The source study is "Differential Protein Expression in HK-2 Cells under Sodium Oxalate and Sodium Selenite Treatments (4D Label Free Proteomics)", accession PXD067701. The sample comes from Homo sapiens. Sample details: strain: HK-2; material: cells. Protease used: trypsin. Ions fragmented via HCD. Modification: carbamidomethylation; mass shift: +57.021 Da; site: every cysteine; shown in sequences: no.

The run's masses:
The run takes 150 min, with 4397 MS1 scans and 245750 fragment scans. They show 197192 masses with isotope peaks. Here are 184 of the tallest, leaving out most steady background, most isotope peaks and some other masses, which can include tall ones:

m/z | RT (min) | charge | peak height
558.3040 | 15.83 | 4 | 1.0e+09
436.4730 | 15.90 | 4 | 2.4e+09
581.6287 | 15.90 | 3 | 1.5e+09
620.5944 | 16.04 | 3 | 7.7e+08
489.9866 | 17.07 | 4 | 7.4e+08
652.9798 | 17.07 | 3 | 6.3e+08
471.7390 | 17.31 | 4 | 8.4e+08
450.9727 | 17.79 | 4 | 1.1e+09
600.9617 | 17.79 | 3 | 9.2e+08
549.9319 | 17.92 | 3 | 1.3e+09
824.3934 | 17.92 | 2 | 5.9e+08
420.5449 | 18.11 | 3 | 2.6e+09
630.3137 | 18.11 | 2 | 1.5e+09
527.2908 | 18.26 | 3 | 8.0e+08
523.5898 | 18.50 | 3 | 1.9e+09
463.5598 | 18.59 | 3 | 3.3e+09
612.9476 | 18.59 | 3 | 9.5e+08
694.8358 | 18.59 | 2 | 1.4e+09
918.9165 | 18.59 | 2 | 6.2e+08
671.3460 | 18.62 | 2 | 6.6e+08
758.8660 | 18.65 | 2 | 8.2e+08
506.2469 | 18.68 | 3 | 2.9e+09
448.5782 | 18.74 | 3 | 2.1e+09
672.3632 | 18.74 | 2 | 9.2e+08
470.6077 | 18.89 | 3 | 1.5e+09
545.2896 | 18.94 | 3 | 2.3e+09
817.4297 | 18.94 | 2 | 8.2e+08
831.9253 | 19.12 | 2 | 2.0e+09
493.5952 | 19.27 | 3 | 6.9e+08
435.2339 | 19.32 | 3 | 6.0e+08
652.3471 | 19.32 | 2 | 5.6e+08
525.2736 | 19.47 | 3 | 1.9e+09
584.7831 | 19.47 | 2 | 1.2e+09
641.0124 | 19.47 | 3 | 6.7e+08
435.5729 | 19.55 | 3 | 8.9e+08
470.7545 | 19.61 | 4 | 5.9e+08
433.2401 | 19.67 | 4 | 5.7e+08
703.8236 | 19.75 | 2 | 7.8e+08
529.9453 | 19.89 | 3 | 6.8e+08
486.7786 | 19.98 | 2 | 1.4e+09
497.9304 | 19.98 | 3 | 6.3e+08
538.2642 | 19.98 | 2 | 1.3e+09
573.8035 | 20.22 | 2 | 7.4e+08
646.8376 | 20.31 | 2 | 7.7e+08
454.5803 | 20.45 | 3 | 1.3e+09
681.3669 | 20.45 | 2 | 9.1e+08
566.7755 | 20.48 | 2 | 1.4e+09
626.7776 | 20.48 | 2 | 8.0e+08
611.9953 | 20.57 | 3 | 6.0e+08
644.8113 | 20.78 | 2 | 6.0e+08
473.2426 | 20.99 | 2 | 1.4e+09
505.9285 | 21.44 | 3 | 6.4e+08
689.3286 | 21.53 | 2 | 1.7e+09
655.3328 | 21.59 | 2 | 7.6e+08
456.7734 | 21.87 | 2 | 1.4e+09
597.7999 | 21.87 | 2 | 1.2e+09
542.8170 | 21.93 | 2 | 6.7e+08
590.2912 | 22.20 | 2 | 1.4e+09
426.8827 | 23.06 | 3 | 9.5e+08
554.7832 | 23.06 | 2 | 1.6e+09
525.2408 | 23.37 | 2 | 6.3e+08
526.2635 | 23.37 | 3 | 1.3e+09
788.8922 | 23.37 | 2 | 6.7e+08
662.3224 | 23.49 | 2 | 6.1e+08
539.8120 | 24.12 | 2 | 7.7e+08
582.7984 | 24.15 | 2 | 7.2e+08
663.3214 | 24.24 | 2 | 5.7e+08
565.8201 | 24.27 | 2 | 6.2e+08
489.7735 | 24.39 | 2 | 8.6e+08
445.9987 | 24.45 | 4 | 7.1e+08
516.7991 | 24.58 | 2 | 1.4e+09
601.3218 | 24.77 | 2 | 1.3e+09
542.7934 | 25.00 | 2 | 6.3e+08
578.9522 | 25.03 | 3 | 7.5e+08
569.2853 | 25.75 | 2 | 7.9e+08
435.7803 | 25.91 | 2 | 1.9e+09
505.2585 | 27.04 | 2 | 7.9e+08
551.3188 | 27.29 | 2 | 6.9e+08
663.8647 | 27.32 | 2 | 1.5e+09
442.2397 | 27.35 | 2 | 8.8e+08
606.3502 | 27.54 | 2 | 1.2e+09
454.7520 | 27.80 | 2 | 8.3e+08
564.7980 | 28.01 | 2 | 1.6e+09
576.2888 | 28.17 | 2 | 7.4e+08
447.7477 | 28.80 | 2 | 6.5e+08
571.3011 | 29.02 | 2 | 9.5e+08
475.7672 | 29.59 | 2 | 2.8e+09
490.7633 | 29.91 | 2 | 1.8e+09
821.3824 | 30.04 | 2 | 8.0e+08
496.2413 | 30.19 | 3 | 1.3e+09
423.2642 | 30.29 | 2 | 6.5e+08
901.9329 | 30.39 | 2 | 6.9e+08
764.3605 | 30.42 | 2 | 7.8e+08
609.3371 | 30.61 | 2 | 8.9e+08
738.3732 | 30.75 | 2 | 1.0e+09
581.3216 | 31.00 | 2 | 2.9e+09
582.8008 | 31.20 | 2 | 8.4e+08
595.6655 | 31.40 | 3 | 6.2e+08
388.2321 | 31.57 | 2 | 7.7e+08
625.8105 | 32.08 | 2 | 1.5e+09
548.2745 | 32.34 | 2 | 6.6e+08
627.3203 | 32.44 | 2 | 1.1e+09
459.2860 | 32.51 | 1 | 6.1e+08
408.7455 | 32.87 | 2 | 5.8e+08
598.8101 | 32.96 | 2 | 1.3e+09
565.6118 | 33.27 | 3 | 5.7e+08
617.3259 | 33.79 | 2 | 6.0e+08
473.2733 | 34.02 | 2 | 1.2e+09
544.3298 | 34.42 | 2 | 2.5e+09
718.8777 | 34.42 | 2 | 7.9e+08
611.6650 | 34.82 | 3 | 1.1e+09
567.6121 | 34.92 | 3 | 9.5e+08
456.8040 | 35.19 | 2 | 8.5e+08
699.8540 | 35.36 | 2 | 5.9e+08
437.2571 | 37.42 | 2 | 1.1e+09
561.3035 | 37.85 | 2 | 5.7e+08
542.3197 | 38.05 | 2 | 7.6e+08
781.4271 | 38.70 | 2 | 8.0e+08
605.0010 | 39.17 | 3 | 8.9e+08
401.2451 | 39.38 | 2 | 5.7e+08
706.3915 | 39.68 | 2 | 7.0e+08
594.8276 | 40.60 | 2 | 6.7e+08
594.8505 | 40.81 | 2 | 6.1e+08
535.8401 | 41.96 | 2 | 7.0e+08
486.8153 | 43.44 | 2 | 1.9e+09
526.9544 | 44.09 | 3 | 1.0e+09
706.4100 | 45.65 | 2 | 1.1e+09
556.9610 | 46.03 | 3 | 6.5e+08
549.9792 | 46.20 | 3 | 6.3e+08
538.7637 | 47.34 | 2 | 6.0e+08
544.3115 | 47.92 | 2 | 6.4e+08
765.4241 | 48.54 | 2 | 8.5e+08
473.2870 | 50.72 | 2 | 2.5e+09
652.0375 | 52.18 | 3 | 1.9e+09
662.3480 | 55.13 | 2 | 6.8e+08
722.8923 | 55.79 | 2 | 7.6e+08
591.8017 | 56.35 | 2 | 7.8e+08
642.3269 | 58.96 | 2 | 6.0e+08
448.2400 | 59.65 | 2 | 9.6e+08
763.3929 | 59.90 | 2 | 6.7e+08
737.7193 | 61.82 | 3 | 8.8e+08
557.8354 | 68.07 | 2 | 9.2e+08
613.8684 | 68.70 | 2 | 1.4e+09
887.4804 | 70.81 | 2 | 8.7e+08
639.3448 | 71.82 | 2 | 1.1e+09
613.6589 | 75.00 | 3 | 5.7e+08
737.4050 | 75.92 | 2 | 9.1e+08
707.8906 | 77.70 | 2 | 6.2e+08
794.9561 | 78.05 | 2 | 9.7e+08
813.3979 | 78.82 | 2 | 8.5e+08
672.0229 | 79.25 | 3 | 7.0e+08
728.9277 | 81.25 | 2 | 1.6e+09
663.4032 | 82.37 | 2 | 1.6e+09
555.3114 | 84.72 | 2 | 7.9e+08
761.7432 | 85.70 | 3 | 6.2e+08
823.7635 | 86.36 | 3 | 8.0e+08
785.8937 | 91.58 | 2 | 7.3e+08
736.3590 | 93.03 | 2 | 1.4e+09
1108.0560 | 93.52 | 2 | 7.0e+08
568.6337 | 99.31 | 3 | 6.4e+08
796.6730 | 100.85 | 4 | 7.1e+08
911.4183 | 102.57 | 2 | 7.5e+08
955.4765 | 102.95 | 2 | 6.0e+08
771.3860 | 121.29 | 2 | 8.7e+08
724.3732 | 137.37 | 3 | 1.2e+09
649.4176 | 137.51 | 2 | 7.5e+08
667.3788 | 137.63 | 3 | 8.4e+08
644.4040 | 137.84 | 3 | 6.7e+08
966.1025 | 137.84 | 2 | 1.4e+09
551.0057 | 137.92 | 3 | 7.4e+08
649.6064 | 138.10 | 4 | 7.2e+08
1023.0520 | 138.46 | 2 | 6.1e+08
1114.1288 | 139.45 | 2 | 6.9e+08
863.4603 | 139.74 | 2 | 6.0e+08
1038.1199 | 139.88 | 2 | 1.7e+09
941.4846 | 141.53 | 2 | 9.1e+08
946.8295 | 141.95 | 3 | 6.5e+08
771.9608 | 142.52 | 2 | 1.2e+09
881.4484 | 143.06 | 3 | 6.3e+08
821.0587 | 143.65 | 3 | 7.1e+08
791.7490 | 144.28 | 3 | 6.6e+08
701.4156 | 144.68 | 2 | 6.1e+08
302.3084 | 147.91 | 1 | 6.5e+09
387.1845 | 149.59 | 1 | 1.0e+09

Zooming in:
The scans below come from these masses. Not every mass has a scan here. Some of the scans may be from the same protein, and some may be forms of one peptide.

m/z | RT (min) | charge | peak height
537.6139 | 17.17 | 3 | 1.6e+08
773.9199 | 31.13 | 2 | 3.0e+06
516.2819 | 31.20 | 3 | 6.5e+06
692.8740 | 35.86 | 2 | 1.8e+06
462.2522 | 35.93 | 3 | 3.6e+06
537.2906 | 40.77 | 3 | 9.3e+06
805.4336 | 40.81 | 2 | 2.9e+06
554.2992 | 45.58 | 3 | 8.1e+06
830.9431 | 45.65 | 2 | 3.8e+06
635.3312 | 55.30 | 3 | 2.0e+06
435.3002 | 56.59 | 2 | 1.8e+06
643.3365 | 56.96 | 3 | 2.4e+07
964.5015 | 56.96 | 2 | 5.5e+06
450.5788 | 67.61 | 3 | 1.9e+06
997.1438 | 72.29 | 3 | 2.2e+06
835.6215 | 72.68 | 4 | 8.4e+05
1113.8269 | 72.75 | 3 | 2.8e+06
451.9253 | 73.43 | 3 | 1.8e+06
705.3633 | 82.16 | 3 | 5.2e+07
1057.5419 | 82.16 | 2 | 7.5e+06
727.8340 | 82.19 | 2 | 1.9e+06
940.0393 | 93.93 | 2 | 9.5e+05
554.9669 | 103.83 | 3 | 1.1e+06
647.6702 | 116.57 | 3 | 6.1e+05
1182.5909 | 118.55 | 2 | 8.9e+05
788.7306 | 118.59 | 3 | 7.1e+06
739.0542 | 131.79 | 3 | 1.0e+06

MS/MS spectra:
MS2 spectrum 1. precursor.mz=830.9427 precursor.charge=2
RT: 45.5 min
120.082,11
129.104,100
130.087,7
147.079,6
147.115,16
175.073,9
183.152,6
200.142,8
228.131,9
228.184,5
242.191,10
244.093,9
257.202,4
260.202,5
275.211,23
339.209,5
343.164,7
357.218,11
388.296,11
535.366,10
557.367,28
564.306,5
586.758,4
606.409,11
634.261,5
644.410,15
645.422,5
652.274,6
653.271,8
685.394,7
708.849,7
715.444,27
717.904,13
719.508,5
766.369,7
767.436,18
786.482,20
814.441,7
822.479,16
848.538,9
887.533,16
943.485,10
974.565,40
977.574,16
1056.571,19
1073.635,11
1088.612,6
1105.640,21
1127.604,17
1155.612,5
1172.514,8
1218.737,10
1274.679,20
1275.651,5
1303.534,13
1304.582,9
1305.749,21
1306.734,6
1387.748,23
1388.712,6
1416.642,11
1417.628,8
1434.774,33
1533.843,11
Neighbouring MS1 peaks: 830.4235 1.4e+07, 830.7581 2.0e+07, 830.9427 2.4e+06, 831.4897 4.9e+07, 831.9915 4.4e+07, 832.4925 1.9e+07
Labelled peaks:
  147.115 y1+
  1056.571 y10+
  228.131 b2+
  343.164 b3+
  129.104 y1-H2O+
  130.087 y1-NH3+
  708.849 y13-NH3++
  200.142 a2+
Putative peptide: NLDYVATSIHEAVTK
Confidence in the match: 0.90
Alternatives: none close
Source protein: Aspartate aminotransferase, cytoplasmic (GOT1, P17174)
Probably co-isolated: KVESLQEEIAFLKK/2 at m/z 831.49, with y11+ 1305.749, b12+ 1387.748, y12+ 1434.774, y13+ 1533.843

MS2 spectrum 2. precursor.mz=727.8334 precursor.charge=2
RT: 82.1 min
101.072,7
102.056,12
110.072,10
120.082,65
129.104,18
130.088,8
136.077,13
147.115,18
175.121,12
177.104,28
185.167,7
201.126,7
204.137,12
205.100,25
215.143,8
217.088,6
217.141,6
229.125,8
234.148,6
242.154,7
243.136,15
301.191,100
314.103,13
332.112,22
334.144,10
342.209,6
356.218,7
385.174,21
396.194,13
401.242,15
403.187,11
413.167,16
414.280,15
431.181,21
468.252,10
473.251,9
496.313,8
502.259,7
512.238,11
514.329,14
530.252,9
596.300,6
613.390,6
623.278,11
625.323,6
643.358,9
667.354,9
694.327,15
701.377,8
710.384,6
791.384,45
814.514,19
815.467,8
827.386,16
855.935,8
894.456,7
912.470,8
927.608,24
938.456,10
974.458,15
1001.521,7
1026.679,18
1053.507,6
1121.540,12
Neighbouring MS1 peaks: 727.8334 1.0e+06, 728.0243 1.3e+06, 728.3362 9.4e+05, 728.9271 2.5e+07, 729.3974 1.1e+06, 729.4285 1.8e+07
Labelled peaks:
  147.115 y1+
  234.148 y2+
  468.252 y4+
  667.354 y6+
  827.386 y7+
  974.458 y8+
  1121.540 y9+
  205.100 b2+
  334.144 b3+
  129.104 y1-H2O+
  130.088 y1-NH3+
  177.104 a2+
  101.072 immonium Q
  102.056 immonium E
  120.082 immonium F
Putative peptide: GFEFFCAQSFSK
Confidence in the match: 0.99
Alternatives: none close
Source protein: Aspartate aminotransferase, cytoplasmic (GOT1, P17174)

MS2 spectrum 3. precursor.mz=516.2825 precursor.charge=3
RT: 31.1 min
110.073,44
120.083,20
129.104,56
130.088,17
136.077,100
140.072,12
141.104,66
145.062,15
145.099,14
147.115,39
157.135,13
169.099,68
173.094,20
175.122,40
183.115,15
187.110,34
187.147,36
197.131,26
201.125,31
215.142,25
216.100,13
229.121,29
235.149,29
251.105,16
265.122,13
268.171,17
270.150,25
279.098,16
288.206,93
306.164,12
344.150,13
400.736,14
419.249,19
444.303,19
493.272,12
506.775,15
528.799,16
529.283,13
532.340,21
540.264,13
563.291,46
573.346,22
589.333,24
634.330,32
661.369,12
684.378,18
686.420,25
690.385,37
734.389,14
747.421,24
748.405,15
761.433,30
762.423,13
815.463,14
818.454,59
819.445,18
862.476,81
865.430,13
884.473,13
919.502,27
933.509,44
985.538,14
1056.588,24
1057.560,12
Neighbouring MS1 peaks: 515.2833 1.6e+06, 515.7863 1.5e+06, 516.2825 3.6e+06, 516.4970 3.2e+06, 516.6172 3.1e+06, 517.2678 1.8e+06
Against scan 1, the neutral mass is about 114.05 Da lighter. The peaks in common include scan 1's y1+ and y10+. Moved by the same mass: that scan's b3+ to 229.121 (b2+ here).
Labelled peaks:
  147.115 y1+
  684.378 y6+
  884.473 y8+
  985.538 y9+
  493.272 y9++
  1056.588 y10+
  528.799 y10++
  229.121 b2+
  129.104 y1-H2O+
  130.088 y1-NH3+
  201.125 a2+
  110.073 immonium H
  136.077 immonium Y
Putative peptide: LDYVATSIHEAVTK
Confidence in the match: 0.85
Alternatives: none of these, 0.15
Source protein: Aspartate aminotransferase, cytoplasmic (GOT1, P17174)

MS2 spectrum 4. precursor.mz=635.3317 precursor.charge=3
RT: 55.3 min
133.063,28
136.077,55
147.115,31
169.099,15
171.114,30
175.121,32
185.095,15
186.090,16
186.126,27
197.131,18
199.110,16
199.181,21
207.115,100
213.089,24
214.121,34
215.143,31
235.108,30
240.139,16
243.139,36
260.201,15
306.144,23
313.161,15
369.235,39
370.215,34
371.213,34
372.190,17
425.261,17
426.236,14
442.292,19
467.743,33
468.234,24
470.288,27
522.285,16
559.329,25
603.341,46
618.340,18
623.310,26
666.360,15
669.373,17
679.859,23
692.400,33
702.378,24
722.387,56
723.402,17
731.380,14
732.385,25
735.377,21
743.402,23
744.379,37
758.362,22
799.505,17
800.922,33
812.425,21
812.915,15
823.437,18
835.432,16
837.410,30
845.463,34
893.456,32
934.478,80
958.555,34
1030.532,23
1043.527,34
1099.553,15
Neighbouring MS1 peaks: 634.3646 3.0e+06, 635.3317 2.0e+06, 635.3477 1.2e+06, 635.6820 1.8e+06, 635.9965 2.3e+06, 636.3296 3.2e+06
Labelled peaks:
  175.121 y1+
  559.329 y5+
  837.410 y7+
  934.478 y8+
  467.743 y8++
  722.387 b7+
  823.437 b8+
  243.139 y4-NH3++
  136.077 immonium Y
Putative peptide: INKPGPDTFPDYGDVLR
Confidence in the match: 0.85
Alternatives: none of these, 0.15
Source protein: Death domain-associated protein 6 (DAXX, Q9UER7)

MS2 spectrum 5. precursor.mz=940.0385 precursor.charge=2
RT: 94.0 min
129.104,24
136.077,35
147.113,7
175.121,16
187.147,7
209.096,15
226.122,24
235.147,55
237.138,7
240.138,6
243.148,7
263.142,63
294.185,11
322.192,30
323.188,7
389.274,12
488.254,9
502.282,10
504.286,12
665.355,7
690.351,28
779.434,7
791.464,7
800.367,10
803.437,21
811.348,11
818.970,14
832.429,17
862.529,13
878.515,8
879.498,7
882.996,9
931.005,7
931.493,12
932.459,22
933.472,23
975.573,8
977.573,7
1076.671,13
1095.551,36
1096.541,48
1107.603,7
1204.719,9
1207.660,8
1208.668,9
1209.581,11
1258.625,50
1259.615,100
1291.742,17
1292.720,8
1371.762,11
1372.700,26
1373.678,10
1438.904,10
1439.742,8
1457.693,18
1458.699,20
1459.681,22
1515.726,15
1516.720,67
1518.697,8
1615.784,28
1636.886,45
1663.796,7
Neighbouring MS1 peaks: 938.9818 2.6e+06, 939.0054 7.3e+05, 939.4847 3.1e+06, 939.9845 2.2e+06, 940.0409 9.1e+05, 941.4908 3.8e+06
Labelled peaks:
  175.121 y1+
  791.464 y6+
  862.529 y7+
  1076.671 y9+
  1204.719 y10+
  1291.742 y11+
  1636.886 y14+
  818.970 y14++
  882.996 y15++
  243.148 b2+
  226.122 b2-NH3+
  322.192 b3-H2O+
  931.005 precursor-H2O++
  136.077 immonium Y
Putative peptide: NKPTFSQTIALLNIYR
Confidence in the match: 0.80
Alternatives: none of these, 0.20
Source protein: Splicing factor U2AF 35 kDa subunit (U2AF1, Q01081), if the peptide is right

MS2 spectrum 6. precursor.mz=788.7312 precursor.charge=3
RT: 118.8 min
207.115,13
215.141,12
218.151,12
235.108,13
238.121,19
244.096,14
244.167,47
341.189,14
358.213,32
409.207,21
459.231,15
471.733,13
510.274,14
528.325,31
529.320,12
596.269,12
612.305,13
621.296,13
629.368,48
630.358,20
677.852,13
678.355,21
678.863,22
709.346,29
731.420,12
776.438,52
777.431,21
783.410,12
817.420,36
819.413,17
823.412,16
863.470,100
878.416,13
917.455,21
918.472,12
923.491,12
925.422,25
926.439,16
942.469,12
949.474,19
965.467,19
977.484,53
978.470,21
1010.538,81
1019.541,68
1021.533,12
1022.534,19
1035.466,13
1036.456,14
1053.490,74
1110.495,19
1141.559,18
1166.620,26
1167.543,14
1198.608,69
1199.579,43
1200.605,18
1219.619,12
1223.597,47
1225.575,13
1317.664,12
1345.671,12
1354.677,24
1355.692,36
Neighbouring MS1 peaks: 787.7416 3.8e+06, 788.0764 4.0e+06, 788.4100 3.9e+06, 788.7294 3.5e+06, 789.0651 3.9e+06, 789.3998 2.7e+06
Labelled peaks:
  244.167 y2+
  358.213 y3+
  528.325 y5+
  629.368 y6+
  776.438 y7+
  863.470 y8+
  1010.538 y9+
  1141.559 y10+
  1198.608 y11+
  596.269 b5+
  709.346 b6+
  925.422 b8+
  1053.490 b9+
  1223.597 b11+
  612.305 b11++
  341.189 y3-NH3+
  819.413 y15-H2O++
  1035.466 b9-H2O+
  1036.456 b9-NH3+
  207.115 int(FS-CO)
  215.141 int(IT)
  235.108 int(FS)
  244.096 int(DQ)
Putative peptide: GTWNHITDQIGMFSFTGLNPK
Confidence in the match: 0.99
Alternatives: none close
Source protein: Aspartate aminotransferase, cytoplasmic (GOT1, P17174)

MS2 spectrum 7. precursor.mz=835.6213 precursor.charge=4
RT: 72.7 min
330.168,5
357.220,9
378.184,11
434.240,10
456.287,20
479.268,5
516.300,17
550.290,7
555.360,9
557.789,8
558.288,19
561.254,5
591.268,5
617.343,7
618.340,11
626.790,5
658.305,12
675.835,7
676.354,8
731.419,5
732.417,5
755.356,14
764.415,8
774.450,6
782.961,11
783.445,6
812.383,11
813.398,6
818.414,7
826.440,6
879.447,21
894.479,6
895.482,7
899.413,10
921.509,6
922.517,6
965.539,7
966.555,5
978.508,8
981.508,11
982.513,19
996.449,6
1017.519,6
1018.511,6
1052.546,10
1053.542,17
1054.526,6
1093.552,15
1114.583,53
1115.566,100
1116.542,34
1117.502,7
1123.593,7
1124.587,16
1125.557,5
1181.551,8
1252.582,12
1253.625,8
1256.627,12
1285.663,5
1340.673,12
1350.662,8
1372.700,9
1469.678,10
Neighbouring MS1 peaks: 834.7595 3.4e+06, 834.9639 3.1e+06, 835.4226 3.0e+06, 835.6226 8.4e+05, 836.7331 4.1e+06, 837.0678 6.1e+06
Labelled peaks:
  561.254 y4+
  658.305 y5+
  755.356 y6+
  378.184 y6++
  812.383 y7+
  899.413 y8+
Putative peptide: GFTMIGEHSIYCTVNNDEGEWSGPPPECR
Confidence in the match: 0.60
Alternatives: none of these, 0.40
Source protein: Complement decay-accelerating factor (CD55, P08174), if the peptide is right

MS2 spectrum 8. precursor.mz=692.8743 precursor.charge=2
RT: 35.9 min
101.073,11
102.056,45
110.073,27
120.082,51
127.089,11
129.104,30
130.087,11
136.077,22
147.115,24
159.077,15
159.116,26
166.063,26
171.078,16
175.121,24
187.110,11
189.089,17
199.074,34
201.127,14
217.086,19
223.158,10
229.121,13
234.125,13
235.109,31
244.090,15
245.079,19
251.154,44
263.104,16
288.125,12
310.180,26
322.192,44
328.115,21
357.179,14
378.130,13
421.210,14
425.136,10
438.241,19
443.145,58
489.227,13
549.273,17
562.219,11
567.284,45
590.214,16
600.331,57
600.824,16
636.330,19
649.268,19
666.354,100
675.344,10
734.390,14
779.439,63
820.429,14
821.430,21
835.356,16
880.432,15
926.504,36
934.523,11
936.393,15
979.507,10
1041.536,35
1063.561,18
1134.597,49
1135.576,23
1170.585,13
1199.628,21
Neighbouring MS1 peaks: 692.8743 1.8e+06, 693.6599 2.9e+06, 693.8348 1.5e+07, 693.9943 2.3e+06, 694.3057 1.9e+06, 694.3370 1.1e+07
Labelled peaks:
  175.121 y1+
  734.390 y6+
  821.430 y7+
  934.523 y8+
  1134.597 y10+
  636.330 y11++
  251.154 b2+
  322.192 b3+
  1063.561 b10+
  223.158 a2+
  102.056 immonium E
  110.073 immonium H
  120.082 immonium F
Putative peptide: IHAELSPVTDFR
Confidence in the match: 0.99
Alternatives: none close
Source protein: Splicing factor U2AF 35 kDa subunit (U2AF1, Q01081)

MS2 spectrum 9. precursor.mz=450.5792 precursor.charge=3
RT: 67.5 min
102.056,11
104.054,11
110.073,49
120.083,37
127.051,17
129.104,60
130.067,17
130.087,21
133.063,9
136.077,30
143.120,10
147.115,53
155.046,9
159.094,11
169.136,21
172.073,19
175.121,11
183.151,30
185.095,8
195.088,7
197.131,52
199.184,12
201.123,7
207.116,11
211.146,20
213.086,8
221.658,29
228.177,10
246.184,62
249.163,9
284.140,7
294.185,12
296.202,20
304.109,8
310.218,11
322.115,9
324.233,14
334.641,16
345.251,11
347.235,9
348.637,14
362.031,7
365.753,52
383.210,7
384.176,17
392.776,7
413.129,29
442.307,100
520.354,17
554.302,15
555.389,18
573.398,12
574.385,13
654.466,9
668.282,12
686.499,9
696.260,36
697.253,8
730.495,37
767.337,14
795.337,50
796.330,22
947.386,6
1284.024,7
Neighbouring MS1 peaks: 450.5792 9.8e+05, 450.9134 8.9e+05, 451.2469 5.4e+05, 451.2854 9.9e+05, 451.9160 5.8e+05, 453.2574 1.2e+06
Labelled peaks:
  147.115 y1+
  246.184 y2+
  345.251 y3+
  442.307 y4+
  221.658 y4++
  555.389 y5+
  654.466 y6+
  413.129 b3+
  696.260 b5+
  348.637 b5++
  795.337 b6+
  129.104 y1-H2O+
  130.087 y1-NH3+
  767.337 a6+
  296.202 int(PVV)
  310.218 int(VLP)
  383.210 int(PWV)
  110.073 immonium H
  159.094 immonium W
Putative peptide: DCHPWVLPVVK
Confidence in the match: 0.99
Alternatives: none close
Source protein: Aspartate aminotransferase, cytoplasmic (GOT1, P17174)

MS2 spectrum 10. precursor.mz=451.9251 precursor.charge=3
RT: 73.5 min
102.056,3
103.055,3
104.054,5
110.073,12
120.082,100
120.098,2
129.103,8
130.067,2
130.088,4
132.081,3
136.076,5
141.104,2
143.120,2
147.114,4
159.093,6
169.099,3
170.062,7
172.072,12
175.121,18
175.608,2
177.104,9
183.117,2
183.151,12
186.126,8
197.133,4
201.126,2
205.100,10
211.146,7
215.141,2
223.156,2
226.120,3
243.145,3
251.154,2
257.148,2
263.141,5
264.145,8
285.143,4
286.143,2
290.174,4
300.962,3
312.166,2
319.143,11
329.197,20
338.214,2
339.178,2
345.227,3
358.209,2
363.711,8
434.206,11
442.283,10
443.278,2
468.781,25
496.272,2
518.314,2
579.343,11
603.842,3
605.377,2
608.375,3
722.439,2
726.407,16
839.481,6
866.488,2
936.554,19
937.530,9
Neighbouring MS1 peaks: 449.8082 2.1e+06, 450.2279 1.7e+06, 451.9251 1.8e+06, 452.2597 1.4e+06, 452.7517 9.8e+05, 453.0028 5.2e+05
Labelled peaks:
  175.121 y1+
  329.197 y3+
  442.283 y4+
  579.343 y5+
  290.174 y5++
  726.407 y6+
  363.711 y6++
  936.554 y8+
  468.781 y8++
  518.314 y9++
  603.842 y11++
  205.100 b2+
  319.143 b3+
  312.166 y3-NH3+
  177.104 a2+
  172.072 int(GN)
  183.151 int(PI-CO)
  197.133 int(VP)
  211.146 int(PI)
  223.156 int(HI-CO)
  251.154 int(HI)
  110.073 immonium H
  120.082 immonium F
Putative peptide: FGNVPIFHIPGR
Confidence in the match: 0.99
Alternatives: none close
Source protein: Pre-mRNA-splicing factor ATP-dependent RNA helicase PRP16 (DHX38, Q92620)

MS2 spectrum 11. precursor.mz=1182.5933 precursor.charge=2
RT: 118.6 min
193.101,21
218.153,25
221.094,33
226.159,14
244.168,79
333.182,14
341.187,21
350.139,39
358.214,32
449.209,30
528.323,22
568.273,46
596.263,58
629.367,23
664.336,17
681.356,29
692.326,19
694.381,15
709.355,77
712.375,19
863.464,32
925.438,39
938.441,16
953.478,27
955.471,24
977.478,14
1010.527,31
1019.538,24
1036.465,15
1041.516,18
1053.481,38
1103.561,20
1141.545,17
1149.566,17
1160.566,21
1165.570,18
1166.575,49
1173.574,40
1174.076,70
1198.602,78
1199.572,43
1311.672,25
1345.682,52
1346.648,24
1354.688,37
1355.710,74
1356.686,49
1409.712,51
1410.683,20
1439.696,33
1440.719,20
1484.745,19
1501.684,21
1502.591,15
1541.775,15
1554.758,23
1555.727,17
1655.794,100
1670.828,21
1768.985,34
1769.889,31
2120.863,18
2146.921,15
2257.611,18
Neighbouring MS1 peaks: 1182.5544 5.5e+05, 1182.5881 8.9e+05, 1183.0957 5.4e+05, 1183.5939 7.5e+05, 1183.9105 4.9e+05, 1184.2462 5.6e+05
The same neutral mass as scan 6, at another charge and at about the same time. Shared peaks include scan 6's b9+, y2+, y3+, y5+, y6+, y8+, y9+ and y11+.
Labelled peaks:
  244.168 y2+
  358.214 y3+
  528.323 y5+
  629.367 y6+
  863.464 y8+
  1010.527 y9+
  1198.602 y11+
  1311.672 y12+
  1554.758 y14+
  1655.794 y15+
  953.478 y17++
  1103.561 y19++
  596.263 b5+
  709.355 b6+
  925.438 b8+
  1053.481 b9+
  1166.575 b10+
  1501.684 b13+
  226.159 y2-H2O+
  341.187 y3-NH3+
  692.326 b6-NH3+
  1036.465 b9-NH3+
  938.441 b17-H2O++
  681.356 a6+
  1173.574 precursor-H2O++
  1174.076 precursor-NH3++
Putative peptide: GTWNHITDQIGMFSFTGLNPK
Confidence in the match: 0.99
Alternatives: none close
Source protein: Aspartate aminotransferase, cytoplasmic (GOT1, P17174)

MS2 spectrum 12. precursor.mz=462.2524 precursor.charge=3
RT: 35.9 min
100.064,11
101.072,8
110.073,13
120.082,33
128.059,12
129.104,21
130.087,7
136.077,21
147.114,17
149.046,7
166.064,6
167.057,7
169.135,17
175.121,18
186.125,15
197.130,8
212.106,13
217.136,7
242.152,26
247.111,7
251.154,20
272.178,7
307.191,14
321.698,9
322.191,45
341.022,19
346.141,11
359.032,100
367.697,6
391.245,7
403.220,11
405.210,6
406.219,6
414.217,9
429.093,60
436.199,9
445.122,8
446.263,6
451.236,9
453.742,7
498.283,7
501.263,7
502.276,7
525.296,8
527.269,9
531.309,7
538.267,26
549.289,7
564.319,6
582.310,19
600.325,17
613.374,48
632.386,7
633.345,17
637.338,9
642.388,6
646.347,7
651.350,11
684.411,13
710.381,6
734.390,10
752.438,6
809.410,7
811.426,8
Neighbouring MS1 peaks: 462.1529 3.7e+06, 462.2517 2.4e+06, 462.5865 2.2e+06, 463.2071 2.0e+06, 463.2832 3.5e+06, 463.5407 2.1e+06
Same neutral mass as scan 8, at another charge and at about the same time. The peaks in common include that scan's b2+, b3+, y1+ and y6+.
Labelled peaks:
  175.121 y1+
  538.267 y4+
  637.338 y5+
  734.390 y6+
  367.697 y6++
  251.154 b2+
  322.191 b3+
  451.236 b4+
  564.319 b5+
  651.350 b6+
  633.345 b6-H2O+
  110.073 immonium H
  120.082 immonium F
Putative peptide: IHAELSPVTDFR
Confidence in the match: 0.99
Alternatives: none close
Source protein: Splicing factor U2AF 35 kDa subunit (U2AF1, Q01081)

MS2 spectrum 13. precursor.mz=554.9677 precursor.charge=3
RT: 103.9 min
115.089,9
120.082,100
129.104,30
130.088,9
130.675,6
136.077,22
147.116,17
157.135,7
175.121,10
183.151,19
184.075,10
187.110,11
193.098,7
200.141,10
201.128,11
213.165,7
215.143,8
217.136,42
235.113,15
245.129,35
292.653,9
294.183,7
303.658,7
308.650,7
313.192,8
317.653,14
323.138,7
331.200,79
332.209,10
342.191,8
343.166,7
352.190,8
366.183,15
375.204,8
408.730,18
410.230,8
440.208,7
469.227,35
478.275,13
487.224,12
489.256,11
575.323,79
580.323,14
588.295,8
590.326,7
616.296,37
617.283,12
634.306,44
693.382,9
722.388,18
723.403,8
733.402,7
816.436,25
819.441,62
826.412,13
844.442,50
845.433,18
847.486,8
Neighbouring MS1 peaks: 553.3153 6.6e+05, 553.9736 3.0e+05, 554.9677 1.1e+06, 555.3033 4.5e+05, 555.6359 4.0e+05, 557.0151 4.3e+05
Labelled peaks:
  147.116 y1+
  331.200 y3+
  478.275 y4+
  575.323 y5+
  722.388 y6+
  819.441 y7+
  410.230 y7++
  487.224 b4+
  634.306 b5+
  317.653 b5++
  366.183 b6++
  844.442 b7+
  129.104 y1-H2O+
  130.088 y1-NH3+
  313.192 y3-H2O+
  580.323 y10-NH3++
  469.227 b4-H2O+
  235.113 b4-H2O++
  616.296 b5-H2O+
  617.283 b5-NH3+
  308.650 b5-H2O++
  826.412 b7-H2O+
  217.136 int(FP-CO)
  245.129 int(FP)
  489.256 int(PFPF)
  120.082 immonium F
Putative peptide: ESNRFPLPFPFPSK
Confidence in the match: 0.99
Alternatives: none close
Source protein: Integrator complex subunit 14 (INTS14, Q96SY0)

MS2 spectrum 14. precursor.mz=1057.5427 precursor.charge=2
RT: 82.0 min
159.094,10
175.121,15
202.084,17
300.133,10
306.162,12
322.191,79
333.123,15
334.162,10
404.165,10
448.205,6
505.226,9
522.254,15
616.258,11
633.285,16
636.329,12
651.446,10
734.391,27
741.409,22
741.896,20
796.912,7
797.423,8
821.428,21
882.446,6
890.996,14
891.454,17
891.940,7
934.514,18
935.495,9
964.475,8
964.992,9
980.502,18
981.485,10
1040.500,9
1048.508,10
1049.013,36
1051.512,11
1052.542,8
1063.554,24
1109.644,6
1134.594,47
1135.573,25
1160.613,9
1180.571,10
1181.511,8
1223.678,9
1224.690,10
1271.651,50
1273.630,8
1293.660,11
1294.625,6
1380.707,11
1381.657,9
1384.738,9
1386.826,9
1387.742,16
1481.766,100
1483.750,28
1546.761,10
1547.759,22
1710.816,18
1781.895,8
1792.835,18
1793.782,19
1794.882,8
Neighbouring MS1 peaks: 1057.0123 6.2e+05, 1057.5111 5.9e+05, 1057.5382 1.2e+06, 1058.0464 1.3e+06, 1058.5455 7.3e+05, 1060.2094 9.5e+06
Against scan 12, the neutral mass is about 729.34 Da heavier. Recurring here: scan 12's y1+ and y6+. Shifted by that mass: scan 12's b2+ to 980.502 (b8+ here), b3+ to 1051.512 (b9+ here), b4+ to 1180.571 (b10+ here), b5+ to 1293.660 (b11+ here), b6+ to 1380.707 (b12+ here).
Labelled peaks:
  175.121 y1+
  322.191 y2+
  734.391 y6+
  821.428 y7+
  934.514 y8+
  1063.554 y9+
  1134.594 y10+
  1271.651 y11+
  636.329 y11++
  1384.738 y12+
  741.409 y13++
  334.162 b2+
  448.205 b3+
  505.226 b4+
  633.285 b5+
  980.502 b8+
  1051.512 b9+
  1180.571 b10+
  1293.660 b11+
  1380.707 b12+
  796.912 y14-NH3++
  882.446 y16-NH3++
  616.258 b5-NH3+
  306.162 a2+
  1049.013 precursor-NH3++
  300.133 int(NGQ)
  159.094 immonium W
Putative peptide: WFNGQPIHAELSPVTDFR
Confidence in the match: 0.99
Alternatives: none close
Source protein: Splicing factor U2AF 35 kDa subunit (U2AF1, Q01081)

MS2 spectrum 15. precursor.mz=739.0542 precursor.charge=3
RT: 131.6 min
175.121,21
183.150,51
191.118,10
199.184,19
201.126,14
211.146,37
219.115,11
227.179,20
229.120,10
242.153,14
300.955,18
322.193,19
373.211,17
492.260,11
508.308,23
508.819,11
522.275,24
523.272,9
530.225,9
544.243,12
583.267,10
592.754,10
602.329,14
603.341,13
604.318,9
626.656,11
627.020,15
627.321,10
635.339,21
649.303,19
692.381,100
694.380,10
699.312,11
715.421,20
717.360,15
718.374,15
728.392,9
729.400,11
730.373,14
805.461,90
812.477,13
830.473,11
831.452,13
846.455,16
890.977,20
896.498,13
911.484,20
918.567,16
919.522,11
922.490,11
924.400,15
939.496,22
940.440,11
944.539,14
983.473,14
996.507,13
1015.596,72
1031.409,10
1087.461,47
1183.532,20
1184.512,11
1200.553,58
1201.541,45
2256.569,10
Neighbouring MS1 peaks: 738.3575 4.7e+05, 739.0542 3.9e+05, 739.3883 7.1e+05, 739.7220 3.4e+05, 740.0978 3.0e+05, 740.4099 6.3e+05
Labelled peaks:
  175.121 y1+
  322.193 y2+
  522.275 y4+
  692.381 y6+
  805.461 y7+
  1015.596 y9+
  508.308 y9++
  544.243 b5+
  924.400 b8+
  1087.461 b9+
  1200.553 b10+
  649.303 b11++
  1183.532 b10-NH3+
  242.153 int(GLA)
Putative peptide: NDNSLNHEYLPILGLAEFR
Confidence in the match: 0.99
Alternatives: none close
Source protein: Aspartate aminotransferase, cytoplasmic (GOT1, P17174)

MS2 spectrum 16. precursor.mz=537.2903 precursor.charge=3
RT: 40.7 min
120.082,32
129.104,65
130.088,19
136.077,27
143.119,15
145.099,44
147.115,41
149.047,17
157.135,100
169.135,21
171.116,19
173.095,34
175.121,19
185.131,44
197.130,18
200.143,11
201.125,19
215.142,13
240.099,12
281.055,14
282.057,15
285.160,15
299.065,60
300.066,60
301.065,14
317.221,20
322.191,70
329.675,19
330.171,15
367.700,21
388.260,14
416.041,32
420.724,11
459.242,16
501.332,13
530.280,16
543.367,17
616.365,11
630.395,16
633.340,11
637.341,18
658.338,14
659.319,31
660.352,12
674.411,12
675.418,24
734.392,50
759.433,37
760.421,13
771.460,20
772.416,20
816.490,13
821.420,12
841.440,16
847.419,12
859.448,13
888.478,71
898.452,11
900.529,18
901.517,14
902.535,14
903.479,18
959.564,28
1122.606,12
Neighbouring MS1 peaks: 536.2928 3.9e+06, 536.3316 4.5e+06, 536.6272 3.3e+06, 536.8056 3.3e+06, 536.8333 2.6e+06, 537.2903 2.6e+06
Relative to scan 12, this peptide measures about 225.11 Da heavier. The peaks in common include scan 12's y1+, y5+, y6+ and y6++.
Labelled peaks:
  175.121 y1+
  322.191 y2+
  637.341 y5+
  734.392 y6+
  367.700 y6++
  821.420 y7+
  459.242 b4-NH3+
  530.280 b5-NH3+
  658.338 b6-H2O+
  659.319 b6-NH3+
  329.675 b6-H2O++
  772.416 b7-NH3+
  859.448 b8-NH3+
  330.171 int(ELS)
  120.082 immonium F
Putative peptide: QPIHAELSPVTDFR
Confidence in the match: 0.90
Alternatives: none close
Source protein: Splicing factor U2AF 35 kDa subunit (U2AF1, Q01081)

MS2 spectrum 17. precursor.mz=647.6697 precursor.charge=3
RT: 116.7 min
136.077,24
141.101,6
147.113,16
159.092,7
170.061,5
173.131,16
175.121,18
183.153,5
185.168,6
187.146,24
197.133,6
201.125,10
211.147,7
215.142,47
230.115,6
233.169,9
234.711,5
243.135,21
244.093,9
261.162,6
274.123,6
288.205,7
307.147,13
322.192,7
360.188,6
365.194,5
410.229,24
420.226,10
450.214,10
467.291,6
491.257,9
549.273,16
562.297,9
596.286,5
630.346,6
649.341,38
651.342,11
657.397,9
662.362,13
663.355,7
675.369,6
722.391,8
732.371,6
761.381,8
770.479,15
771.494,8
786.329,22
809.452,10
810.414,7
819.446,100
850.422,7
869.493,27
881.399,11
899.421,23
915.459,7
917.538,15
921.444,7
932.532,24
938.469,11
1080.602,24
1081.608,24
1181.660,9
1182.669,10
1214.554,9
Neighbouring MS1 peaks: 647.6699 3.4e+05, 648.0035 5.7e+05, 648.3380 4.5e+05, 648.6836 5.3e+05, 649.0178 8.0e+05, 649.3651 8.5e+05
Labelled peaks:
  147.113 y1+
  307.147 y2+
  420.226 y3+
  549.273 y4+
  662.362 y5+
  938.469 y7+
  243.135 b2+
  761.381 b12++
  921.444 y7-NH3+
  215.142 a2+
Putative peptide: LENEKLFEEFLELCK
Confidence in the match: 0.99
Alternatives: none close
Source protein: Death domain-associated protein 6 (DAXX, Q9UER7)

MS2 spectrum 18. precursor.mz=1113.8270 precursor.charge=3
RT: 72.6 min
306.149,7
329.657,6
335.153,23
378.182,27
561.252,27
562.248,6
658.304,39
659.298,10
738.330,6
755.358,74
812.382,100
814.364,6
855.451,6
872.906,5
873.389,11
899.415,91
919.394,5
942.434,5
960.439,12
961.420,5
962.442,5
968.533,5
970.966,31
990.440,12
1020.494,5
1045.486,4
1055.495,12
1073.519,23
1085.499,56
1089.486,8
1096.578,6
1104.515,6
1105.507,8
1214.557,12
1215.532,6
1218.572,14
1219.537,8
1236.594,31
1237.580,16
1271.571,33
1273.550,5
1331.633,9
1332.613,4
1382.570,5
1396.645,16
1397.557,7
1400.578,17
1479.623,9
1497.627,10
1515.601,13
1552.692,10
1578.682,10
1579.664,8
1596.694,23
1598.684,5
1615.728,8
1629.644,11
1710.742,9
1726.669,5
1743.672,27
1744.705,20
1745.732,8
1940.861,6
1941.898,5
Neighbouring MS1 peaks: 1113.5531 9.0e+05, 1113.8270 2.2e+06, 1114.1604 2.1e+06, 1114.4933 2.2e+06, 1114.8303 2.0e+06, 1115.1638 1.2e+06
Labelled peaks:
  335.153 y2+
  561.252 y4+
  658.304 y5+
  329.657 y5++
  755.358 y6+
  378.182 y6++
  812.382 y7+
  899.415 y8+
  1085.499 y9+
  1214.557 y10+
  1271.571 y11+
  1400.578 y12+
  1515.601 y13+
  1629.644 y14+
  1743.672 y15+
  306.149 b3+
  873.389 b8+
  960.439 b9+
  1073.519 b10+
  1236.594 b11+
  1497.627 b13+
  1596.694 b14+
  1710.742 b15+
  738.330 y6-NH3+
  1382.570 y12-H2O+
  1726.669 y15-NH3+
  942.434 b9-H2O+
  1055.495 b10-H2O+
  1218.572 b11-H2O+
  1479.623 b13-H2O+
  1578.682 b14-H2O+
  961.420 b17-H2O++
Putative peptide: GFTMIGEHSIYCTVNNDEGEWSGPPPECR
Confidence in the match: 0.99
Alternatives: none close
Source protein: Complement decay-accelerating factor (CD55, P08174)

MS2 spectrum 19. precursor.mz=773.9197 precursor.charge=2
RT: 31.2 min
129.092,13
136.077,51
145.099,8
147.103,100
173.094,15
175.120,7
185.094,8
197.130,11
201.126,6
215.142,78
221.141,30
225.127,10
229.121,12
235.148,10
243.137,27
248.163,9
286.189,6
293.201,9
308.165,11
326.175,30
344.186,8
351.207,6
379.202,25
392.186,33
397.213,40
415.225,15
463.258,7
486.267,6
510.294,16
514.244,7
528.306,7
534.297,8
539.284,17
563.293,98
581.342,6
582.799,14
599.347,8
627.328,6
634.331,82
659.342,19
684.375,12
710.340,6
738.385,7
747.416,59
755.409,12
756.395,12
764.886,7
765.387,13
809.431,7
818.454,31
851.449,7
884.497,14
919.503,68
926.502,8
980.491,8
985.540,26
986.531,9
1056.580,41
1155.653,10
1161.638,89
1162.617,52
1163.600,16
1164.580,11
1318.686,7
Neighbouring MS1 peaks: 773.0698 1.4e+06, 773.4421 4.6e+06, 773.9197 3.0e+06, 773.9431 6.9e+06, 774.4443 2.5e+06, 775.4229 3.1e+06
Same neutral mass as scan 3, at another charge and at about the same time. Shared peaks include scan 3's b2+, y6+, y9+ and y10+.
Labelled peaks:
  248.163 y2+
  684.375 y6+
  884.497 y8+
  985.540 y9+
  1056.580 y10+
  1155.653 y11+
  229.121 b2+
  392.186 b3+
  201.126 a2+
  136.077 immonium Y
Putative peptide: LDYVATSIHEAVTK
Confidence in the match: 0.90
Alternatives: none close
Source protein: Aspartate aminotransferase, cytoplasmic (GOT1, P17174)

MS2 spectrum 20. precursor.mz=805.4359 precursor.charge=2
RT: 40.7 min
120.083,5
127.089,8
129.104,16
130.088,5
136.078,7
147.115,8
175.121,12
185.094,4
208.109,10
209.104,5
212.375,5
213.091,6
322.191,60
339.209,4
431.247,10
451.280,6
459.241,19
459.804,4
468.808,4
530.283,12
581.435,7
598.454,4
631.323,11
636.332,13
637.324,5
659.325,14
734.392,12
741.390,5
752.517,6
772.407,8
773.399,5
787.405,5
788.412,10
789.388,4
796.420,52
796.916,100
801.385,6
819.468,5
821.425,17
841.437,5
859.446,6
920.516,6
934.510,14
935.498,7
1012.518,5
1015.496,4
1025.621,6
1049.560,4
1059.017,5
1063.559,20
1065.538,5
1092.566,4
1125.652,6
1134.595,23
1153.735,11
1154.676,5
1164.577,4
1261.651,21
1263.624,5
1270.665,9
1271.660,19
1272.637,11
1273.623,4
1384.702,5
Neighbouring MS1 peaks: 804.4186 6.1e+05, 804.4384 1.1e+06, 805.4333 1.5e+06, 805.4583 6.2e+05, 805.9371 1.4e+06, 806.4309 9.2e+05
The same neutral mass as scan 16, at another charge and at about the same time. Shared peaks include that scan's y1+, y2+, y6+ and y7+.
Labelled peaks:
  175.121 y1+
  322.191 y2+
  734.392 y6+
  821.425 y7+
  934.510 y8+
  1063.559 y9+
  1134.595 y10+
  1271.660 y11+
  636.332 y11++
  741.390 y13++
  339.209 b3+
  208.109 b2-H2O+
  459.241 b4-NH3+
  530.283 b5-NH3+
  659.325 b6-NH3+
  772.407 b7-NH3+
  859.446 b8-NH3+
  1270.665 b12-H2O+
  796.420 precursor-H2O++
  796.916 precursor-NH3++
  185.094 int(SP)
  209.104 int(HA)
  120.083 immonium F
Putative peptide: QPIHAELSPVTDFR
Confidence in the match: 0.90
Alternatives: none close
Source protein: Splicing factor U2AF 35 kDa subunit (U2AF1, Q01081)

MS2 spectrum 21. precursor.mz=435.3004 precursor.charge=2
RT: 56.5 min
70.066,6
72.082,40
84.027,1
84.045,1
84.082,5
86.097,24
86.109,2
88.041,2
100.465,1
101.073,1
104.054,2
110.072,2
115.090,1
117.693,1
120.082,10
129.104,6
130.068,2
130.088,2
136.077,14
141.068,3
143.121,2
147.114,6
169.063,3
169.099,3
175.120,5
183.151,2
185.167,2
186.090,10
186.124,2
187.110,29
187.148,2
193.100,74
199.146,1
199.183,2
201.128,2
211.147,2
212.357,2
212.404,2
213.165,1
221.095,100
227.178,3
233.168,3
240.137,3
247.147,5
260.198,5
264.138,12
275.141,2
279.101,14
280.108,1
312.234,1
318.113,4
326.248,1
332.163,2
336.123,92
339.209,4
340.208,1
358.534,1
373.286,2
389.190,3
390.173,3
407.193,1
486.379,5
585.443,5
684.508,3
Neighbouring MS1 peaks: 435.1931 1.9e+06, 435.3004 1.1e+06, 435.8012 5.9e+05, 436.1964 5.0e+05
Labelled peaks:
  147.114 y1+
  260.198 y2+
  373.286 y3+
  486.379 y4+
  585.443 y5+
  684.508 y6+
  186.090 b2+
  129.104 y1-H2O+
  130.088 y1-NH3+
  169.063 b2-NH3+
  72.082 immonium V
  84.082 immonium K-NH3
  86.097 immonium L/I
Putative peptide: ANVVLLLK
Confidence in the match: 0.75
Alternatives: none of these, 0.25
Source protein: Pre-mRNA-splicing factor ATP-dependent RNA helicase PRP16 (DHX38, Q92620), if the peptide is right

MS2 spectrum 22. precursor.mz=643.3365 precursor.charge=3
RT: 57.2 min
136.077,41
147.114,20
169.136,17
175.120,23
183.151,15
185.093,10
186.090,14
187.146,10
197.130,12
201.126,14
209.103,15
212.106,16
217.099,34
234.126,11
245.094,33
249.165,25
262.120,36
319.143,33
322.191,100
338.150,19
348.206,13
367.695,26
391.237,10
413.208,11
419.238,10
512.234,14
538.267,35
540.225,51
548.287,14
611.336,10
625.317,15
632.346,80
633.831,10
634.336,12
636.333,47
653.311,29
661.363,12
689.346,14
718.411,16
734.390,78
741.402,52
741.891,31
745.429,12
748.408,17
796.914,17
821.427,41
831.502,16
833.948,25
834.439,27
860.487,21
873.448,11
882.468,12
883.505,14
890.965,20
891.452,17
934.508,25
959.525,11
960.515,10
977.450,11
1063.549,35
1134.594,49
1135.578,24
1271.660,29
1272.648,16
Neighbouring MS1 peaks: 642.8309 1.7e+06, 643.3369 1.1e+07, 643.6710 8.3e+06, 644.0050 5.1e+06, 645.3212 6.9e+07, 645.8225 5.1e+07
Relative to scan 14, the neutral mass is about 186.08 Da lighter. Shared peaks include scan 14's y6+, y7+, y8+, y9+, y10+, y11+, y11++ and y13++. Moved by the same mass: scan 14's b3+ to 262.120 (b2+ here), b4+ to 319.143 (b3+ here).
Labelled peaks:
  175.120 y1+
  322.191 y2+
  538.267 y4+
  734.390 y6+
  367.695 y6++
  821.427 y7+
  934.508 y8+
  1063.549 y9+
  1134.594 y10+
  1271.660 y11+
  636.333 y11++
  741.402 y13++
  833.948 y15++
  890.965 y16++
  262.120 b2+
  319.143 b3+
  796.914 y14-NH3++
  245.094 b2-NH3+
  977.450 b9-NH3+
  234.126 a2+
  169.136 int(PV-CO)
  185.093 int(SP)
  186.090 int(GQ)
  197.130 int(PV)
  201.126 int(LS)
  338.150 int(HAE)
  348.206 int(PIH)
  413.208 int(PVTD)
  548.287 int(PIHAE)
Putative peptide: FNGQPIHAELSPVTDFR
Confidence in the match: 0.99
Alternatives: none close
Source protein: Splicing factor U2AF 35 kDa subunit (U2AF1, Q01081)

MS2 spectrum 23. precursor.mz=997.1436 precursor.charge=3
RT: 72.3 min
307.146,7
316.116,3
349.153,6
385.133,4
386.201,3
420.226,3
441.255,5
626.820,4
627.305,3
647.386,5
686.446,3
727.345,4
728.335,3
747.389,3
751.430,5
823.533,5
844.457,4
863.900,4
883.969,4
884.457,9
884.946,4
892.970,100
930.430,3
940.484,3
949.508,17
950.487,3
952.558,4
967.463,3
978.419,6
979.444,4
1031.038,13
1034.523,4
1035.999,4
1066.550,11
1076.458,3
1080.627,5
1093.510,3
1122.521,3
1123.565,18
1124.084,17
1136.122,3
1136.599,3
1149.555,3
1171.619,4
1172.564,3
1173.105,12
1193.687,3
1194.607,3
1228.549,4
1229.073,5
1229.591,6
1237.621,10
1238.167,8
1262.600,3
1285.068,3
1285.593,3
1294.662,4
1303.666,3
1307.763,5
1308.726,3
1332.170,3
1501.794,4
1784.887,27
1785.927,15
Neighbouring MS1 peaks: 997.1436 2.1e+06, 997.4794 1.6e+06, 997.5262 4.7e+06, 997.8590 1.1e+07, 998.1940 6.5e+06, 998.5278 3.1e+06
Labelled peaks:
  307.146 y2+
  420.226 y3+
  1034.523 y9+
  1149.555 y10+
  1262.600 y11+
  967.463 y17++
  1035.999 y18++
  1229.073 y22++
  978.419 b18++
  1285.593 b24++
Putative peptide: (carb)-GDTSEDASIHRLEGTDLDCQVGGLICK
Confidence in the match: 0.35
Alternatives: none of these, 0.65
Source protein: Pre-mRNA-splicing factor ATP-dependent RNA helicase PRP16 (DHX38, Q92620), if the peptide is right

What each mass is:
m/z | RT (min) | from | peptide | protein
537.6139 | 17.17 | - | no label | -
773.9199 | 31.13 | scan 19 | LDYVATSIHEAVTK | GOT1
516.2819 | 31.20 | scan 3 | LDYVATSIHEAVTK | GOT1
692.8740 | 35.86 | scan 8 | IHAELSPVTDFR | U2AF1
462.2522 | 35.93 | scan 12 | IHAELSPVTDFR | U2AF1
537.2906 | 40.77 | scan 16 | QPIHAELSPVTDFR | U2AF1
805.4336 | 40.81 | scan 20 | QPIHAELSPVTDFR | U2AF1
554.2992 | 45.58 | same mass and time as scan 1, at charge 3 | NLDYVATSIHEAVTK | GOT1
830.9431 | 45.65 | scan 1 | NLDYVATSIHEAVTK | GOT1
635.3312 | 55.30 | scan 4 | INKPGPDTFPDYGDVLR | DAXX
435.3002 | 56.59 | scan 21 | ANVVLLLK (uncertain) | DHX38, if the peptide is right
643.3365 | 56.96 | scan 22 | FNGQPIHAELSPVTDFR | U2AF1
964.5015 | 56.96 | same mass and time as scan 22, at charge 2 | FNGQPIHAELSPVTDFR | U2AF1
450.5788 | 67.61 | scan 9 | DCHPWVLPVVK | GOT1
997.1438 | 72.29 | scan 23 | (carb)-GDTSEDASIHRLEGTDLDCQVGGLICK (only a guess) | DHX38, if the peptide is right
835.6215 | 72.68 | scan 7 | GFTMIGEHSIYCTVNNDEGEWSGPPPECR (uncertain) | CD55, if the peptide is right
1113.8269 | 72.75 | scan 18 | GFTMIGEHSIYCTVNNDEGEWSGPPPECR | CD55
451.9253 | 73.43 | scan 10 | FGNVPIFHIPGR | DHX38
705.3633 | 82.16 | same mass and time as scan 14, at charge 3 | WFNGQPIHAELSPVTDFR | U2AF1
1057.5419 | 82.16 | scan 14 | WFNGQPIHAELSPVTDFR | U2AF1
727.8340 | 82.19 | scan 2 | GFEFFCAQSFSK | GOT1
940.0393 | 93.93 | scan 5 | NKPTFSQTIALLNIYR (uncertain) | U2AF1, if the peptide is right
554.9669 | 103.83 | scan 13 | ESNRFPLPFPFPSK | INTS14
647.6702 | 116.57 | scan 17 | LENEKLFEEFLELCK | DAXX
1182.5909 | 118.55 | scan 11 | GTWNHITDQIGMFSFTGLNPK | GOT1
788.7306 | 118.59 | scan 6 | GTWNHITDQIGMFSFTGLNPK | GOT1
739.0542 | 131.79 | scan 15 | NDNSLNHEYLPILGLAEFR | GOT1

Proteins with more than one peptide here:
- Scans 1, 2, 3, 6, 9, 11, 15 and 19: 6 peptides of Aspartate aminotransferase, cytoplasmic (GOT1, P17174). These scans cover residues 45-55, 63-81, 248-259, 349-369 and 397-411 of its 413 residues.
- Scans 4 and 17: 2 peptides of Death domain-associated protein 6 (DAXX, Q9UER7). These scans cover residues 61-75 and 275-291 of its 740 residues.
- Scans 8, 12, 14, 16, 20 and 22: 4 peptides of Splicing factor U2AF 35 kDa subunit (U2AF1, Q01081). These scans cover residues 134-151 of its 240 residues. Scan 5 may belong here too.